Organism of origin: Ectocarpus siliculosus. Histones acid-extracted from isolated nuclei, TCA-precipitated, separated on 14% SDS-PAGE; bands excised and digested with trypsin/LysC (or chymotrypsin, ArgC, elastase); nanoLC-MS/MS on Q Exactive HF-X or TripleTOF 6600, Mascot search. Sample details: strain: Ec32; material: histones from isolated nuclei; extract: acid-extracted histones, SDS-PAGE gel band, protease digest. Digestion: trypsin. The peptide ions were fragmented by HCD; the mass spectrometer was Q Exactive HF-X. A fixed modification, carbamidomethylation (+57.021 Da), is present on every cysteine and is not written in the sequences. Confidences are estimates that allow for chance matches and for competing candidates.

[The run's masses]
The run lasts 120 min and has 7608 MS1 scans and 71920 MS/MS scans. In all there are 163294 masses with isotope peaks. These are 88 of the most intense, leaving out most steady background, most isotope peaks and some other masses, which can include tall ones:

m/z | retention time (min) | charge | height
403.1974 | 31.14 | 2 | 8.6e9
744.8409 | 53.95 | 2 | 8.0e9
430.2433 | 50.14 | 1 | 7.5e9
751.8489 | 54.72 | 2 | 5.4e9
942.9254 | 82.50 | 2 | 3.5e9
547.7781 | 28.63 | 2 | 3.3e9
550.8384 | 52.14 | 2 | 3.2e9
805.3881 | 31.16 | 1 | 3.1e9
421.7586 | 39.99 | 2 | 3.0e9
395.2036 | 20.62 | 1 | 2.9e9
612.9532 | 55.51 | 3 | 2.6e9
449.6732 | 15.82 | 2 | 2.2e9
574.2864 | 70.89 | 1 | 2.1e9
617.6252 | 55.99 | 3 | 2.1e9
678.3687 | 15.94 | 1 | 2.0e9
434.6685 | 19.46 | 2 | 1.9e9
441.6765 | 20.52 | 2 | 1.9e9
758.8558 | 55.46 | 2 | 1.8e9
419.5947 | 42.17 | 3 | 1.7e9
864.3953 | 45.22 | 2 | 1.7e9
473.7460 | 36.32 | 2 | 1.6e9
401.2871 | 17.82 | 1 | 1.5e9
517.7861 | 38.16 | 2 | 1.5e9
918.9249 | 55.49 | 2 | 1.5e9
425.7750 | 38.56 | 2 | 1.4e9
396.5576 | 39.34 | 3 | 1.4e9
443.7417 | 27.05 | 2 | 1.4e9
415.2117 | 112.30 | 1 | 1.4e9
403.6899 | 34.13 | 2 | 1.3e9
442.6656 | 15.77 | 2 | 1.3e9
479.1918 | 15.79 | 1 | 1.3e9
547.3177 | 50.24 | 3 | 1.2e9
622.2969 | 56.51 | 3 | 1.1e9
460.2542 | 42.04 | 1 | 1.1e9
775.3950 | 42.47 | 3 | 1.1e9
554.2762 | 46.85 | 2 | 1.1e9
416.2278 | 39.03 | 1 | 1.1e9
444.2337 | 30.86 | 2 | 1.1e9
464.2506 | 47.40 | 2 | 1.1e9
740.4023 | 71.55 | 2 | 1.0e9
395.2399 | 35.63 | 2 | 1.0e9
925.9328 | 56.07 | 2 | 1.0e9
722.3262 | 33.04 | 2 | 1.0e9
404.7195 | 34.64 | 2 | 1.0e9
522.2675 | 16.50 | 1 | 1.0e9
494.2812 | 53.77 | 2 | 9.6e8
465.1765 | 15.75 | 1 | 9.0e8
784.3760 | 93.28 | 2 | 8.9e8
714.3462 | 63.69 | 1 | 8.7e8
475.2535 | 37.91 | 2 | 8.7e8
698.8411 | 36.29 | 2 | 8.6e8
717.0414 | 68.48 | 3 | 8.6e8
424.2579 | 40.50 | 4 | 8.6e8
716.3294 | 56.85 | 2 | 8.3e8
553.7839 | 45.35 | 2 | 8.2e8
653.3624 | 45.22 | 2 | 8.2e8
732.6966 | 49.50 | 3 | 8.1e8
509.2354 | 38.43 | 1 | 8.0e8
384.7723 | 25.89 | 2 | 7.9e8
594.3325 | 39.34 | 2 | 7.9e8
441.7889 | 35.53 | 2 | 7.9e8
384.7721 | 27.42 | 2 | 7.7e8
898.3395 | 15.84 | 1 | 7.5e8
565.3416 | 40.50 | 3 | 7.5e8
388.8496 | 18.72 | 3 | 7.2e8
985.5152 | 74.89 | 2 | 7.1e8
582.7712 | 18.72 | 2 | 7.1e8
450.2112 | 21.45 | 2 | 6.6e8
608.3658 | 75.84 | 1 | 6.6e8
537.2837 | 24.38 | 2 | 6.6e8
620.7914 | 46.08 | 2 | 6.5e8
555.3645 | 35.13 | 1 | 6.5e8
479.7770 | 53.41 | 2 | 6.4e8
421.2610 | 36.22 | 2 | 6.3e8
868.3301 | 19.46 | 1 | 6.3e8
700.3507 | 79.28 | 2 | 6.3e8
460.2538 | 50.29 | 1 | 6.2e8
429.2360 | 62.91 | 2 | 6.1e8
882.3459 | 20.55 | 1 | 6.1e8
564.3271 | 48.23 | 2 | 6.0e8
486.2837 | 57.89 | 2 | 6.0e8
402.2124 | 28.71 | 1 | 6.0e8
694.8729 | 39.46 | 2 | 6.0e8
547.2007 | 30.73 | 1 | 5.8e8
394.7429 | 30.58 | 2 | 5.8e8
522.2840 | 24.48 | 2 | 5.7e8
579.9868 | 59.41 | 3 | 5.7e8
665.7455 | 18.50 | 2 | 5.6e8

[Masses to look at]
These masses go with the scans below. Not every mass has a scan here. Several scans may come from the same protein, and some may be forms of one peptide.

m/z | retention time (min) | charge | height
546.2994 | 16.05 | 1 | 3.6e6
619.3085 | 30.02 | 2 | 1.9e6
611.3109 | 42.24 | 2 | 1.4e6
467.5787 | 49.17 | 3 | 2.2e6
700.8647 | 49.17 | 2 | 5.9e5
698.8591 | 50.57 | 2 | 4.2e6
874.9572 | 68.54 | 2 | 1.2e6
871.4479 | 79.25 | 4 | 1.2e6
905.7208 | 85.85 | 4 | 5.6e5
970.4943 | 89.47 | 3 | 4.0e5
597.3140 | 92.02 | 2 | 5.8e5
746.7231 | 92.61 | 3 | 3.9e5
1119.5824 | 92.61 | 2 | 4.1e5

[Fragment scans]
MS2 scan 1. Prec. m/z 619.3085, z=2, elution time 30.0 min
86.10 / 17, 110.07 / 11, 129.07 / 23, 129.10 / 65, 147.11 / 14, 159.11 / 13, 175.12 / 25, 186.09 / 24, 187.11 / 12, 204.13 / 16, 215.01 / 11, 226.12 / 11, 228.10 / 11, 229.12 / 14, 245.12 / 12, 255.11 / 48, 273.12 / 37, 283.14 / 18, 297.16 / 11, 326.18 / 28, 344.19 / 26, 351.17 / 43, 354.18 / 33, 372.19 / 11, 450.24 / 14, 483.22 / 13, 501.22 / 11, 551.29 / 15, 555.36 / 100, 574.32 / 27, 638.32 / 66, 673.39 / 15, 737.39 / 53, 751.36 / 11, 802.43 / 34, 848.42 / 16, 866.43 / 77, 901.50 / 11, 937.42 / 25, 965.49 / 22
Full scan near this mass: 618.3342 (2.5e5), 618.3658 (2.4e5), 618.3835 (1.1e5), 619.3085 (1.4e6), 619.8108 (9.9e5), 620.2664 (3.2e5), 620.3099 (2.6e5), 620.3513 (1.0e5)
Leading candidate: AGGSVEVSTVM(+15.99)GK
Probability: 99%
From: Oxidoreductase FAD/NAD(P)-binding domain-containing protein (Esi_0308_0003, D7FWK8)
Annotated peaks:
* 147.11 = y1
* 204.13 = y2
* 351.17 = y3
* 450.24 = y4
* 551.29 = y5
* 638.32 = y6
* 737.39 = y7
* 866.43 = y8
* 965.49 = y9
* 129.07 = b2
* 186.09 = b3
* 273.12 = b4
* 372.19 = b5
* 129.10 = y1-H2O
* 187.11 = y2-NH3
* 574.32 = y6-CH4SO
* 673.39 = y7-CH4SO
* 802.43 = y8-CH4SO
* 848.42 = y8-H2O
* 901.50 = y9-CH4SO
* 255.11 = b4-H2O
* 354.18 = b5-H2O
* 483.22 = b6-H2O
* 245.12 = a4
* 344.19 = a5
* 229.12 = internal VE

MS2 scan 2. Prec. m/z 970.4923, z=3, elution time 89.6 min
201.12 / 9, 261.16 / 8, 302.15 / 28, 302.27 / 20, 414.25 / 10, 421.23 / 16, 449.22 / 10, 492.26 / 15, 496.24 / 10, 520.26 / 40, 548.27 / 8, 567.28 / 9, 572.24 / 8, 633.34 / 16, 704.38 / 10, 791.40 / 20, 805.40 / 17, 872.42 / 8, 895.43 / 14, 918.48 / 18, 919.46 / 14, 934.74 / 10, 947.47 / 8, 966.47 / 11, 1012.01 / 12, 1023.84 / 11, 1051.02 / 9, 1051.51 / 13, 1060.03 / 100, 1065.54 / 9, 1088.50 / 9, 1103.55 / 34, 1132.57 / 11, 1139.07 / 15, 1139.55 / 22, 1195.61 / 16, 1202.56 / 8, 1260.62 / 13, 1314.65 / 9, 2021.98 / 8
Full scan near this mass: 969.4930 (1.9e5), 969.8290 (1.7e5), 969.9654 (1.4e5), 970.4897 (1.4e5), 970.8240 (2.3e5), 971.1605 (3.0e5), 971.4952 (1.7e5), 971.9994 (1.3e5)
Leading candidate: PGFFAIASPPDASSGSLEFLIKENDATK
Probability: 90%
From: Oxidoreductase FAD/NAD(P)-binding domain-containing protein (Esi_0308_0003, D7FWK8)
Annotated peaks:
* 548.27 = y5
* 805.40 = y7
* 918.48 = y8
* 2021.98 = y19
* 1060.03 = y20^2
* 1103.55 = y21^2
* 1139.07 = y22^2
* 1195.61 = y23^2
* 302.15 = b3
* 449.22 = b4
* 520.26 = b5
* 633.34 = b6
* 704.38 = b7
* 791.40 = b8
* 1051.02 = y20-H2O^2
* 1051.51 = y20-NH3^2
* 421.23 = a4
* 492.26 = a5
* 201.12 = internal SL
* 261.16 = internal FL

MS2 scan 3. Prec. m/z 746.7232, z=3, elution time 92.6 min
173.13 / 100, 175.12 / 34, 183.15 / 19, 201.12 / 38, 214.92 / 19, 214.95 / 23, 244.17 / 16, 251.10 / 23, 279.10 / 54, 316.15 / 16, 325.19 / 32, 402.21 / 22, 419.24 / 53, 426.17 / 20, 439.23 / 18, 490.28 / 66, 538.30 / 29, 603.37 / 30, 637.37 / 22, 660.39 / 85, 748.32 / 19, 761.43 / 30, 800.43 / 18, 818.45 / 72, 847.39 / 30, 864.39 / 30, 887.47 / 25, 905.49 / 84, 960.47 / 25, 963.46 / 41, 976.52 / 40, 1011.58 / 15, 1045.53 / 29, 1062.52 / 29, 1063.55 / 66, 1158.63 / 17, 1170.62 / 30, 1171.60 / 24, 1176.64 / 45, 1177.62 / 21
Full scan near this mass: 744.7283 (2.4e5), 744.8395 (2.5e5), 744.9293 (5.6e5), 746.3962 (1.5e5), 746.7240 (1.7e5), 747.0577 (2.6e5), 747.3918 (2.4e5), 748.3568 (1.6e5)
Leading candidate: YDFPVQNVVLSASGTGIAPFR
Probability: 99%
From: Oxidoreductase FAD/NAD(P)-binding domain-containing protein (Esi_0308_0003, D7FWK8)
Annotated peaks:
* 175.12 = y1
* 419.24 = y3
* 490.28 = y4
* 603.37 = y5
* 660.39 = y6
* 761.43 = y7
* 818.45 = y8
* 905.49 = y9
* 976.52 = y10
* 1063.55 = y11
* 1176.64 = y12
* 279.10 = b2
* 426.17 = b3
* 864.39 = b7
* 963.46 = b8
* 1062.52 = b9
* 402.21 = y3-NH3
* 800.43 = y8-H2O
* 887.47 = y9-H2O
* 1045.53 = y11-H2O
* 1158.63 = y12-H2O
* 251.10 = a2
* 173.13 = internal LS-CO
* 201.12 = internal LS
* 325.19 = internal PVQ
* 439.23 = internal PVQN
* 538.30 = internal PVQNV
* 637.37 = internal PVQNVV

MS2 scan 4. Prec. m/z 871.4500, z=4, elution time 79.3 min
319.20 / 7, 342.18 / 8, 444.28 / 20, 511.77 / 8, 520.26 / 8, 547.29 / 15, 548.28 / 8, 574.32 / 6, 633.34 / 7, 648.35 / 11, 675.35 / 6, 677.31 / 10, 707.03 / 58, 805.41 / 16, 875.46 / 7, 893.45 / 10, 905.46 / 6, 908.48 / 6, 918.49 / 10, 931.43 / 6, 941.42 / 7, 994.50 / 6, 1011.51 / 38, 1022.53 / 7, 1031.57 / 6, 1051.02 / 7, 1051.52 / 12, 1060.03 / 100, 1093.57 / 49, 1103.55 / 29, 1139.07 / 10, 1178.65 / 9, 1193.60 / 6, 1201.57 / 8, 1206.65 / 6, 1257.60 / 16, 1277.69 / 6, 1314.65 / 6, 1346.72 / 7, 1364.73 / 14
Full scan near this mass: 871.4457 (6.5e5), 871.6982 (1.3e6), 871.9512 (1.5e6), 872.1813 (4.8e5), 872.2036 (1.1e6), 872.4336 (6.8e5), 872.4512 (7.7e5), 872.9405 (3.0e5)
Compared with scan 2, the neutral mass is about 573.32 Da heavier. The peaks in common include scan 2's y7, y8, y20^2, y21^2 and y22^2. Shifted by that mass: that scan's b3 to 875.46 (b9 here), b4 to 1022.53 (b10 here), b5 to 1093.57 (b11 here), b6 to 1206.65 (b12 here), b7 to 1277.69 (b13 here).
Leading candidate: VTSSAKPGFFAIASPPDASSGSLEFLIKENDATK
Probability: 90%
From: Oxidoreductase FAD/NAD(P)-binding domain-containing protein (Esi_0308_0003, D7FWK8)
Annotated peaks:
* 319.20 = y3
* 677.31 = y6
* 805.41 = y7
* 918.49 = y8
* 1031.57 = y9
* 1178.65 = y10
* 905.46 = y17^2
* 1011.51 = y19^2
* 1060.03 = y20^2
* 707.03 = y20^3
* 1103.55 = y21^2
* 1139.07 = y22^2
* 574.32 = b6
* 875.46 = b9
* 1022.53 = b10
* 511.77 = b10^2
* 1093.57 = b11
* 547.29 = b11^2
* 1206.65 = b12
* 1277.69 = b13
* 1364.73 = b14
* 1051.02 = y20-H2O^2
* 1051.52 = y20-NH3^2
* 1346.72 = b14-H2O
* 520.26 = internal PGFFA
* 633.34 = internal PGFFAI

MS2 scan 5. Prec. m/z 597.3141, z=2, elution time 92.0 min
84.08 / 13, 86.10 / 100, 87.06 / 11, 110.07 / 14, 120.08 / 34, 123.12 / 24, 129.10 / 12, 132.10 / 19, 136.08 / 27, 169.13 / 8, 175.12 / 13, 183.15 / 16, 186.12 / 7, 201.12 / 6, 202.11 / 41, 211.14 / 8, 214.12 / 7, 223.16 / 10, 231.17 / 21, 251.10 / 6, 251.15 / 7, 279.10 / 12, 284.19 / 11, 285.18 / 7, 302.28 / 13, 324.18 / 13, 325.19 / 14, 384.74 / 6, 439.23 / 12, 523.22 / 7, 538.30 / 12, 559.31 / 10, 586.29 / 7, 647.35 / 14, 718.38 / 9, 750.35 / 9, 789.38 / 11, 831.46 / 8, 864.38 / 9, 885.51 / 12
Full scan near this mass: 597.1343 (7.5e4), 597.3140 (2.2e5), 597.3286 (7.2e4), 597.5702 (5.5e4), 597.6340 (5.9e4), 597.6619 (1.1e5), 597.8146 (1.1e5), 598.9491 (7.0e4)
Relative to scan 3, the neutral mass is about 1044.53 Da lighter. Shared peaks include scan 3's b2 and b7. Shifted by that mass: that scan's y12 to 132.10 (y1 here).
Leading candidate: YDFPVQNVVL
Probability: 99%
From: Oxidoreductase FAD/NAD(P)-binding domain-containing protein (Esi_0308_0003, D7FWK8)
Annotated peaks:
* 132.10 = y1
* 231.17 = y2
* 279.10 = b2
* 523.22 = b4
* 750.35 = b6
* 864.38 = b7
* 251.10 = a2
* 186.12 = internal NV-CO
* 214.12 = internal NV
* 325.19 = internal PVQ
* 439.23 = internal PVQN
* 538.30 = internal PVQNV
* 86.10 = immonium L/I
* 87.06 = immonium N
* 120.08 = immonium F
* 136.08 = immonium Y

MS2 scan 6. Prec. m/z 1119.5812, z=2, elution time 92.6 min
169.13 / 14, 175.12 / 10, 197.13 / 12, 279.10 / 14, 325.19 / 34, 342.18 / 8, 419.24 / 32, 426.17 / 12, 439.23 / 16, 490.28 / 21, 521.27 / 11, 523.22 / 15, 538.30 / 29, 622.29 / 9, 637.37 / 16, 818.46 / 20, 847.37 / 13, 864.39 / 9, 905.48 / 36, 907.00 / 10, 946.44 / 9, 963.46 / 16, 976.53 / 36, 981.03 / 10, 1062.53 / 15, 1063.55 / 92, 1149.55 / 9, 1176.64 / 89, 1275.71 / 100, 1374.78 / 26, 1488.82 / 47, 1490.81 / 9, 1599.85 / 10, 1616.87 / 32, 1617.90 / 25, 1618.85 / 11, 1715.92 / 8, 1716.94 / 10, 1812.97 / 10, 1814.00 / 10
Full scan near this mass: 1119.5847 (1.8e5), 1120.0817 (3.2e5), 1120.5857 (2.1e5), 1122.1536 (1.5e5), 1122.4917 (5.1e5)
Same neutral mass as scan 3, at another charge and at about the same time. Recurring here: that scan's y1, y3, y4, y8, y9, y10, y11 and y12.
Leading candidate: YDFPVQNVVLSASGTGIAPFR
Probability: 99%
From: Oxidoreductase FAD/NAD(P)-binding domain-containing protein (Esi_0308_0003, D7FWK8)
Annotated peaks:
* 175.12 = y1
* 419.24 = y3
* 490.28 = y4
* 818.46 = y8
* 905.48 = y9
* 976.53 = y10
* 1063.55 = y11
* 1176.64 = y12
* 1275.71 = y13
* 1374.78 = y14
* 1488.82 = y15
* 1616.87 = y16
* 1715.92 = y17
* 1812.97 = y18
* 907.00 = y18^2
* 279.10 = b2
* 426.17 = b3
* 523.22 = b4
* 622.29 = b5
* 864.39 = b7
* 963.46 = b8
* 1062.53 = b9
* 1599.85 = y16-NH3
* 847.37 = b7-NH3
* 946.44 = b8-NH3
* 169.13 = internal PV-CO
* 197.13 = internal PV
* 325.19 = internal PVQ
* 342.18 = internal VQN
* 439.23 = internal PVQN
* 538.30 = internal PVQNV
* 637.37 = internal PVQNVV

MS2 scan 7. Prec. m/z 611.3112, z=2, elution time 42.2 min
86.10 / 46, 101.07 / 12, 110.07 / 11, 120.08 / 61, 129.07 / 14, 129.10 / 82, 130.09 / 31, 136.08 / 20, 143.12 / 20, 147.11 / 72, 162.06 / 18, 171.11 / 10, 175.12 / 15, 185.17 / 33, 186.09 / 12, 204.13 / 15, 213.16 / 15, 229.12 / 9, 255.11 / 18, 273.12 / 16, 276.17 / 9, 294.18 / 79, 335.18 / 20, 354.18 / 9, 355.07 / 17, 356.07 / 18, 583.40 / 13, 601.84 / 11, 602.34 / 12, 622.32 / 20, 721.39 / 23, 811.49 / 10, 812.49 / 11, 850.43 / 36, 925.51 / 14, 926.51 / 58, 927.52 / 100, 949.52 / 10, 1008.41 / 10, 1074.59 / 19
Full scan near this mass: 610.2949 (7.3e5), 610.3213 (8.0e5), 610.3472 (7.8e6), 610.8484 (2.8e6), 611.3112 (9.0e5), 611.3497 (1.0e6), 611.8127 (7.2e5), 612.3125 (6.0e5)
Compared with scan 1, this peptide measures about 15.99 Da lighter. Recurring here: that scan's b2, b3, b4, y1 and y2. Shifted by that mass: scan 1's y3 to 335.18, y6 to 622.32, y7 to 721.39, y8 to 850.43.
Leading candidate: AGGSVEVSTVMGK
Probability: 99%
From: Oxidoreductase FAD/NAD(P)-binding domain-containing protein (Esi_0308_0003, D7FWK8)
Annotated peaks:
* 147.11 = y1
* 204.13 = y2
* 335.18 = y3
* 622.32 = y6
* 721.39 = y7
* 850.43 = y8
* 129.07 = b2
* 186.09 = b3
* 273.12 = b4
* 129.10 = y1-H2O
* 130.09 = y1-NH3
* 255.11 = b4-H2O
* 354.18 = b5-H2O
* 101.07 = a2

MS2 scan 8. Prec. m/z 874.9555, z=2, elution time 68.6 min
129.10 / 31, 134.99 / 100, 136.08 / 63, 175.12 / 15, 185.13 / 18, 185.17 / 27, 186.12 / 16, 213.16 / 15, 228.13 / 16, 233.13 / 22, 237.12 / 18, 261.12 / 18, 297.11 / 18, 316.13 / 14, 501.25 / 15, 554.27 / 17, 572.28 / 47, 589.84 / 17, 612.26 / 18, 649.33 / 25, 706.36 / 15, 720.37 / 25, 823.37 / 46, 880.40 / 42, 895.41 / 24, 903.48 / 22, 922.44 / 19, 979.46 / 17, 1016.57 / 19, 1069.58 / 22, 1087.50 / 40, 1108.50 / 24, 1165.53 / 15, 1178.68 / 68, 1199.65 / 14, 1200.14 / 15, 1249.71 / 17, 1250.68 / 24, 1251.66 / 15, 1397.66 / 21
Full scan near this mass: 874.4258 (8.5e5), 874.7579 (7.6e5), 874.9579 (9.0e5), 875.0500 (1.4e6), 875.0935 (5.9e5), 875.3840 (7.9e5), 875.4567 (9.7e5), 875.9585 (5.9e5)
Leading candidate: IAEGQYALTIDAGDIAK
Probability: 90%
From: Oxidoreductase FAD/NAD(P)-binding domain-containing protein (Esi_0308_0003, D7FWK8)
Annotated peaks:
* 903.48 = y9
* 1016.57 = y10
* 1250.68 = y12
* 185.13 = b2
* 129.10 = y1-H2O
* 1069.58 = y11-H2O
* 136.08 = immonium Y

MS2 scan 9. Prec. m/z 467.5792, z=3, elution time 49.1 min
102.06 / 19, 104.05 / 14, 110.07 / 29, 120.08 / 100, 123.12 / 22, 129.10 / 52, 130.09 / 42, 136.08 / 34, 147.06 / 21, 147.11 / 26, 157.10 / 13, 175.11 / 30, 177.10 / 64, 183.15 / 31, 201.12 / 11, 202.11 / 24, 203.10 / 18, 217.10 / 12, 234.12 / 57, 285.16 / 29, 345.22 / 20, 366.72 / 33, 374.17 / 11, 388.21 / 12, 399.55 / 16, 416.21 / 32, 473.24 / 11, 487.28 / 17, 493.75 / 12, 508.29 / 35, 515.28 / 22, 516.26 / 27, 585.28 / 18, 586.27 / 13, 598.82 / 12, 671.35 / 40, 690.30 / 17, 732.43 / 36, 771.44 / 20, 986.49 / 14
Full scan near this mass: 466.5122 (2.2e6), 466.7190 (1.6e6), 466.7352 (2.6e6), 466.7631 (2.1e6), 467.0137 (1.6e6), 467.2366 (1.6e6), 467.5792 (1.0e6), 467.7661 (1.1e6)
Leading candidate: GFPIKENFTGYK
Probability: 90%
From: Oxidoreductase FAD/NAD(P)-binding domain-containing protein (Esi_0308_0003, D7FWK8)
Annotated peaks:
* 147.11 = y1
* 986.49 = y8
* 493.75 = y8^2
* 598.82 = y10^2
* 399.55 = y10^3
* 129.10 = y1-H2O
* 130.09 = y1-NH3
* 177.10 = a2
* 102.06 = immonium E
* 120.08 = immonium F
* 136.08 = immonium Y

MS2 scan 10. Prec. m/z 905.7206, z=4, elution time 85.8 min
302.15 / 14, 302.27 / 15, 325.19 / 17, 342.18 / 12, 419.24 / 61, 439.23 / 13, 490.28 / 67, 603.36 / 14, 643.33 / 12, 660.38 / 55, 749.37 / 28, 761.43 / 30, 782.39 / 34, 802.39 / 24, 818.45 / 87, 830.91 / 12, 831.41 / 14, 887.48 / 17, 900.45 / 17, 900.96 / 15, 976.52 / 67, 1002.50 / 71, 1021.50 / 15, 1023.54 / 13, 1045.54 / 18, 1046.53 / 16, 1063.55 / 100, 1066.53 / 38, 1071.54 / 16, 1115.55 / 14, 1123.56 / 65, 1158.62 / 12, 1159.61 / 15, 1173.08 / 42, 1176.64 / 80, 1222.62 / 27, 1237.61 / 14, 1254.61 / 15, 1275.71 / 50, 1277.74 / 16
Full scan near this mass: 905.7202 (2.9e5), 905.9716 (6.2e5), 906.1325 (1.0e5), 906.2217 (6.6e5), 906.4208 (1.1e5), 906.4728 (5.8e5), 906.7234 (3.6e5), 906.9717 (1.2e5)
Compared with scan 6, this peptide measures about 1381.71 Da heavier. Recurring here: scan 6's y3, y4, y8, y10, y11, y12 and y13.
Leading candidate: GFPIKENFTGYKYDFPVQNVVLSASGTGIAPFR
Probability: 99%
From: Oxidoreductase FAD/NAD(P)-binding domain-containing protein (Esi_0308_0003, D7FWK8)
Annotated peaks:
* 419.24 = y3
* 490.28 = y4
* 603.36 = y5
* 660.38 = y6
* 761.43 = y7
* 818.45 = y8
* 976.52 = y10
* 1063.55 = y11
* 1176.64 = y12
* 1275.71 = y13
* 302.15 = b3
* 1254.61 = b11
* 830.91 = b14^2
* 1002.50 = b17^2
* 1066.53 = b18^2
* 1123.56 = b19^2
* 749.37 = b19^3
* 1173.08 = b20^2
* 782.39 = b20^3
* 1222.62 = b21^2
* 887.48 = y9-H2O
* 1045.54 = y11-H2O
* 1046.53 = y11-NH3
* 1158.62 = y12-H2O
* 1159.61 = y12-NH3
* 325.19 = internal PVQ
* 342.18 = internal VQN
* 439.23 = internal PVQN
* 831.41 = b14^2 M+1

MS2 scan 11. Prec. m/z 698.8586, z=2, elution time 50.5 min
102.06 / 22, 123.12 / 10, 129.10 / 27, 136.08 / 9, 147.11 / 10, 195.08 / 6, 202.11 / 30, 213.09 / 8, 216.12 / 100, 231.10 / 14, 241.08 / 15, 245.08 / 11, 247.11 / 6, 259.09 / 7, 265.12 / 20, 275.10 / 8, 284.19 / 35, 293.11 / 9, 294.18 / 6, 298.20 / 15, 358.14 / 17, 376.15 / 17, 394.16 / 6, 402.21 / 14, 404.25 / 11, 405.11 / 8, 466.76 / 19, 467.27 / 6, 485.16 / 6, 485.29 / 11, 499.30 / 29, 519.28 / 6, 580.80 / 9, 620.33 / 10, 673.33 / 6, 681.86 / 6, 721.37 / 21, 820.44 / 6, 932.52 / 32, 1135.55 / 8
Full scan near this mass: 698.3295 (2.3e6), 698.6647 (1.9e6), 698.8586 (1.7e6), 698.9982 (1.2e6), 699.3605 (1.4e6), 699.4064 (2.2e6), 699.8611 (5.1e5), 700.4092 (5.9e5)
Leading candidate: EYTAPGQYVQIK
Probability: 90%
From: Oxidoreductase FAD/NAD(P)-binding domain-containing protein (Esi_0308_0003, D7FWK8)
Annotated peaks:
* 147.11 = y1
* 932.52 = y8
* 466.76 = y8^2
* 293.11 = b2
* 394.16 = b3
* 129.10 = y1-H2O
* 275.10 = b2-H2O
* 376.15 = b3-H2O
* 102.06 = a1
* 265.12 = a2
* 673.33 = internal PGQYVQ
* 136.08 = immonium Y

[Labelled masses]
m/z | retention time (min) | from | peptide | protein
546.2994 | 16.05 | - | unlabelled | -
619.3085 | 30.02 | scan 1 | AGGSVEVSTVM(+15.99)GK | Oxidoreductase FAD/NAD(P)-binding domain-containing protein (D7FWK8)
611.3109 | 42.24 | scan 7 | AGGSVEVSTVMGK | Oxidoreductase FAD/NAD(P)-binding domain-containing protein (D7FWK8)
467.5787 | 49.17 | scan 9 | GFPIKENFTGYK | Oxidoreductase FAD/NAD(P)-binding domain-containing protein (D7FWK8)
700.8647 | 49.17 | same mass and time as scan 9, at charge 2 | GFPIKENFTGYK | Oxidoreductase FAD/NAD(P)-binding domain-containing protein (D7FWK8)
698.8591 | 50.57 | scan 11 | EYTAPGQYVQIK | Oxidoreductase FAD/NAD(P)-binding domain-containing protein (D7FWK8)
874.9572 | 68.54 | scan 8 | IAEGQYALTIDAGDIAK | Oxidoreductase FAD/NAD(P)-binding domain-containing protein (D7FWK8)
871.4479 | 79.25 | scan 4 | VTSSAKPGFFAIASPPDASSGSLEFLIKENDATK | Oxidoreductase FAD/NAD(P)-binding domain-containing protein (D7FWK8)
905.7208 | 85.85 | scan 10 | GFPIKENFTGYKYDFPVQNVVLSASGTGIAPFR | Oxidoreductase FAD/NAD(P)-binding domain-containing protein (D7FWK8)
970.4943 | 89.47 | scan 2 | PGFFAIASPPDASSGSLEFLIKENDATK | Oxidoreductase FAD/NAD(P)-binding domain-containing protein (D7FWK8)
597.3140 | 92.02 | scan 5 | YDFPVQNVVL | Oxidoreductase FAD/NAD(P)-binding domain-containing protein (D7FWK8)
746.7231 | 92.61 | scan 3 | YDFPVQNVVLSASGTGIAPFR | Oxidoreductase FAD/NAD(P)-binding domain-containing protein (D7FWK8)
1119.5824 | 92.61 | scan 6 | YDFPVQNVVLSASGTGIAPFR | Oxidoreductase FAD/NAD(P)-binding domain-containing protein (D7FWK8)

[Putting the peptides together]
- Scans 1, 2, 3, 4, 5, 6, 7, 8, 9, 10 and 11: 9 peptides of Oxidoreductase FAD/NAD(P)-binding domain-containing protein (Esi_0308_0003, D7FWK8). These scans cover residues 86-148 and 155-200 of its 316 residues.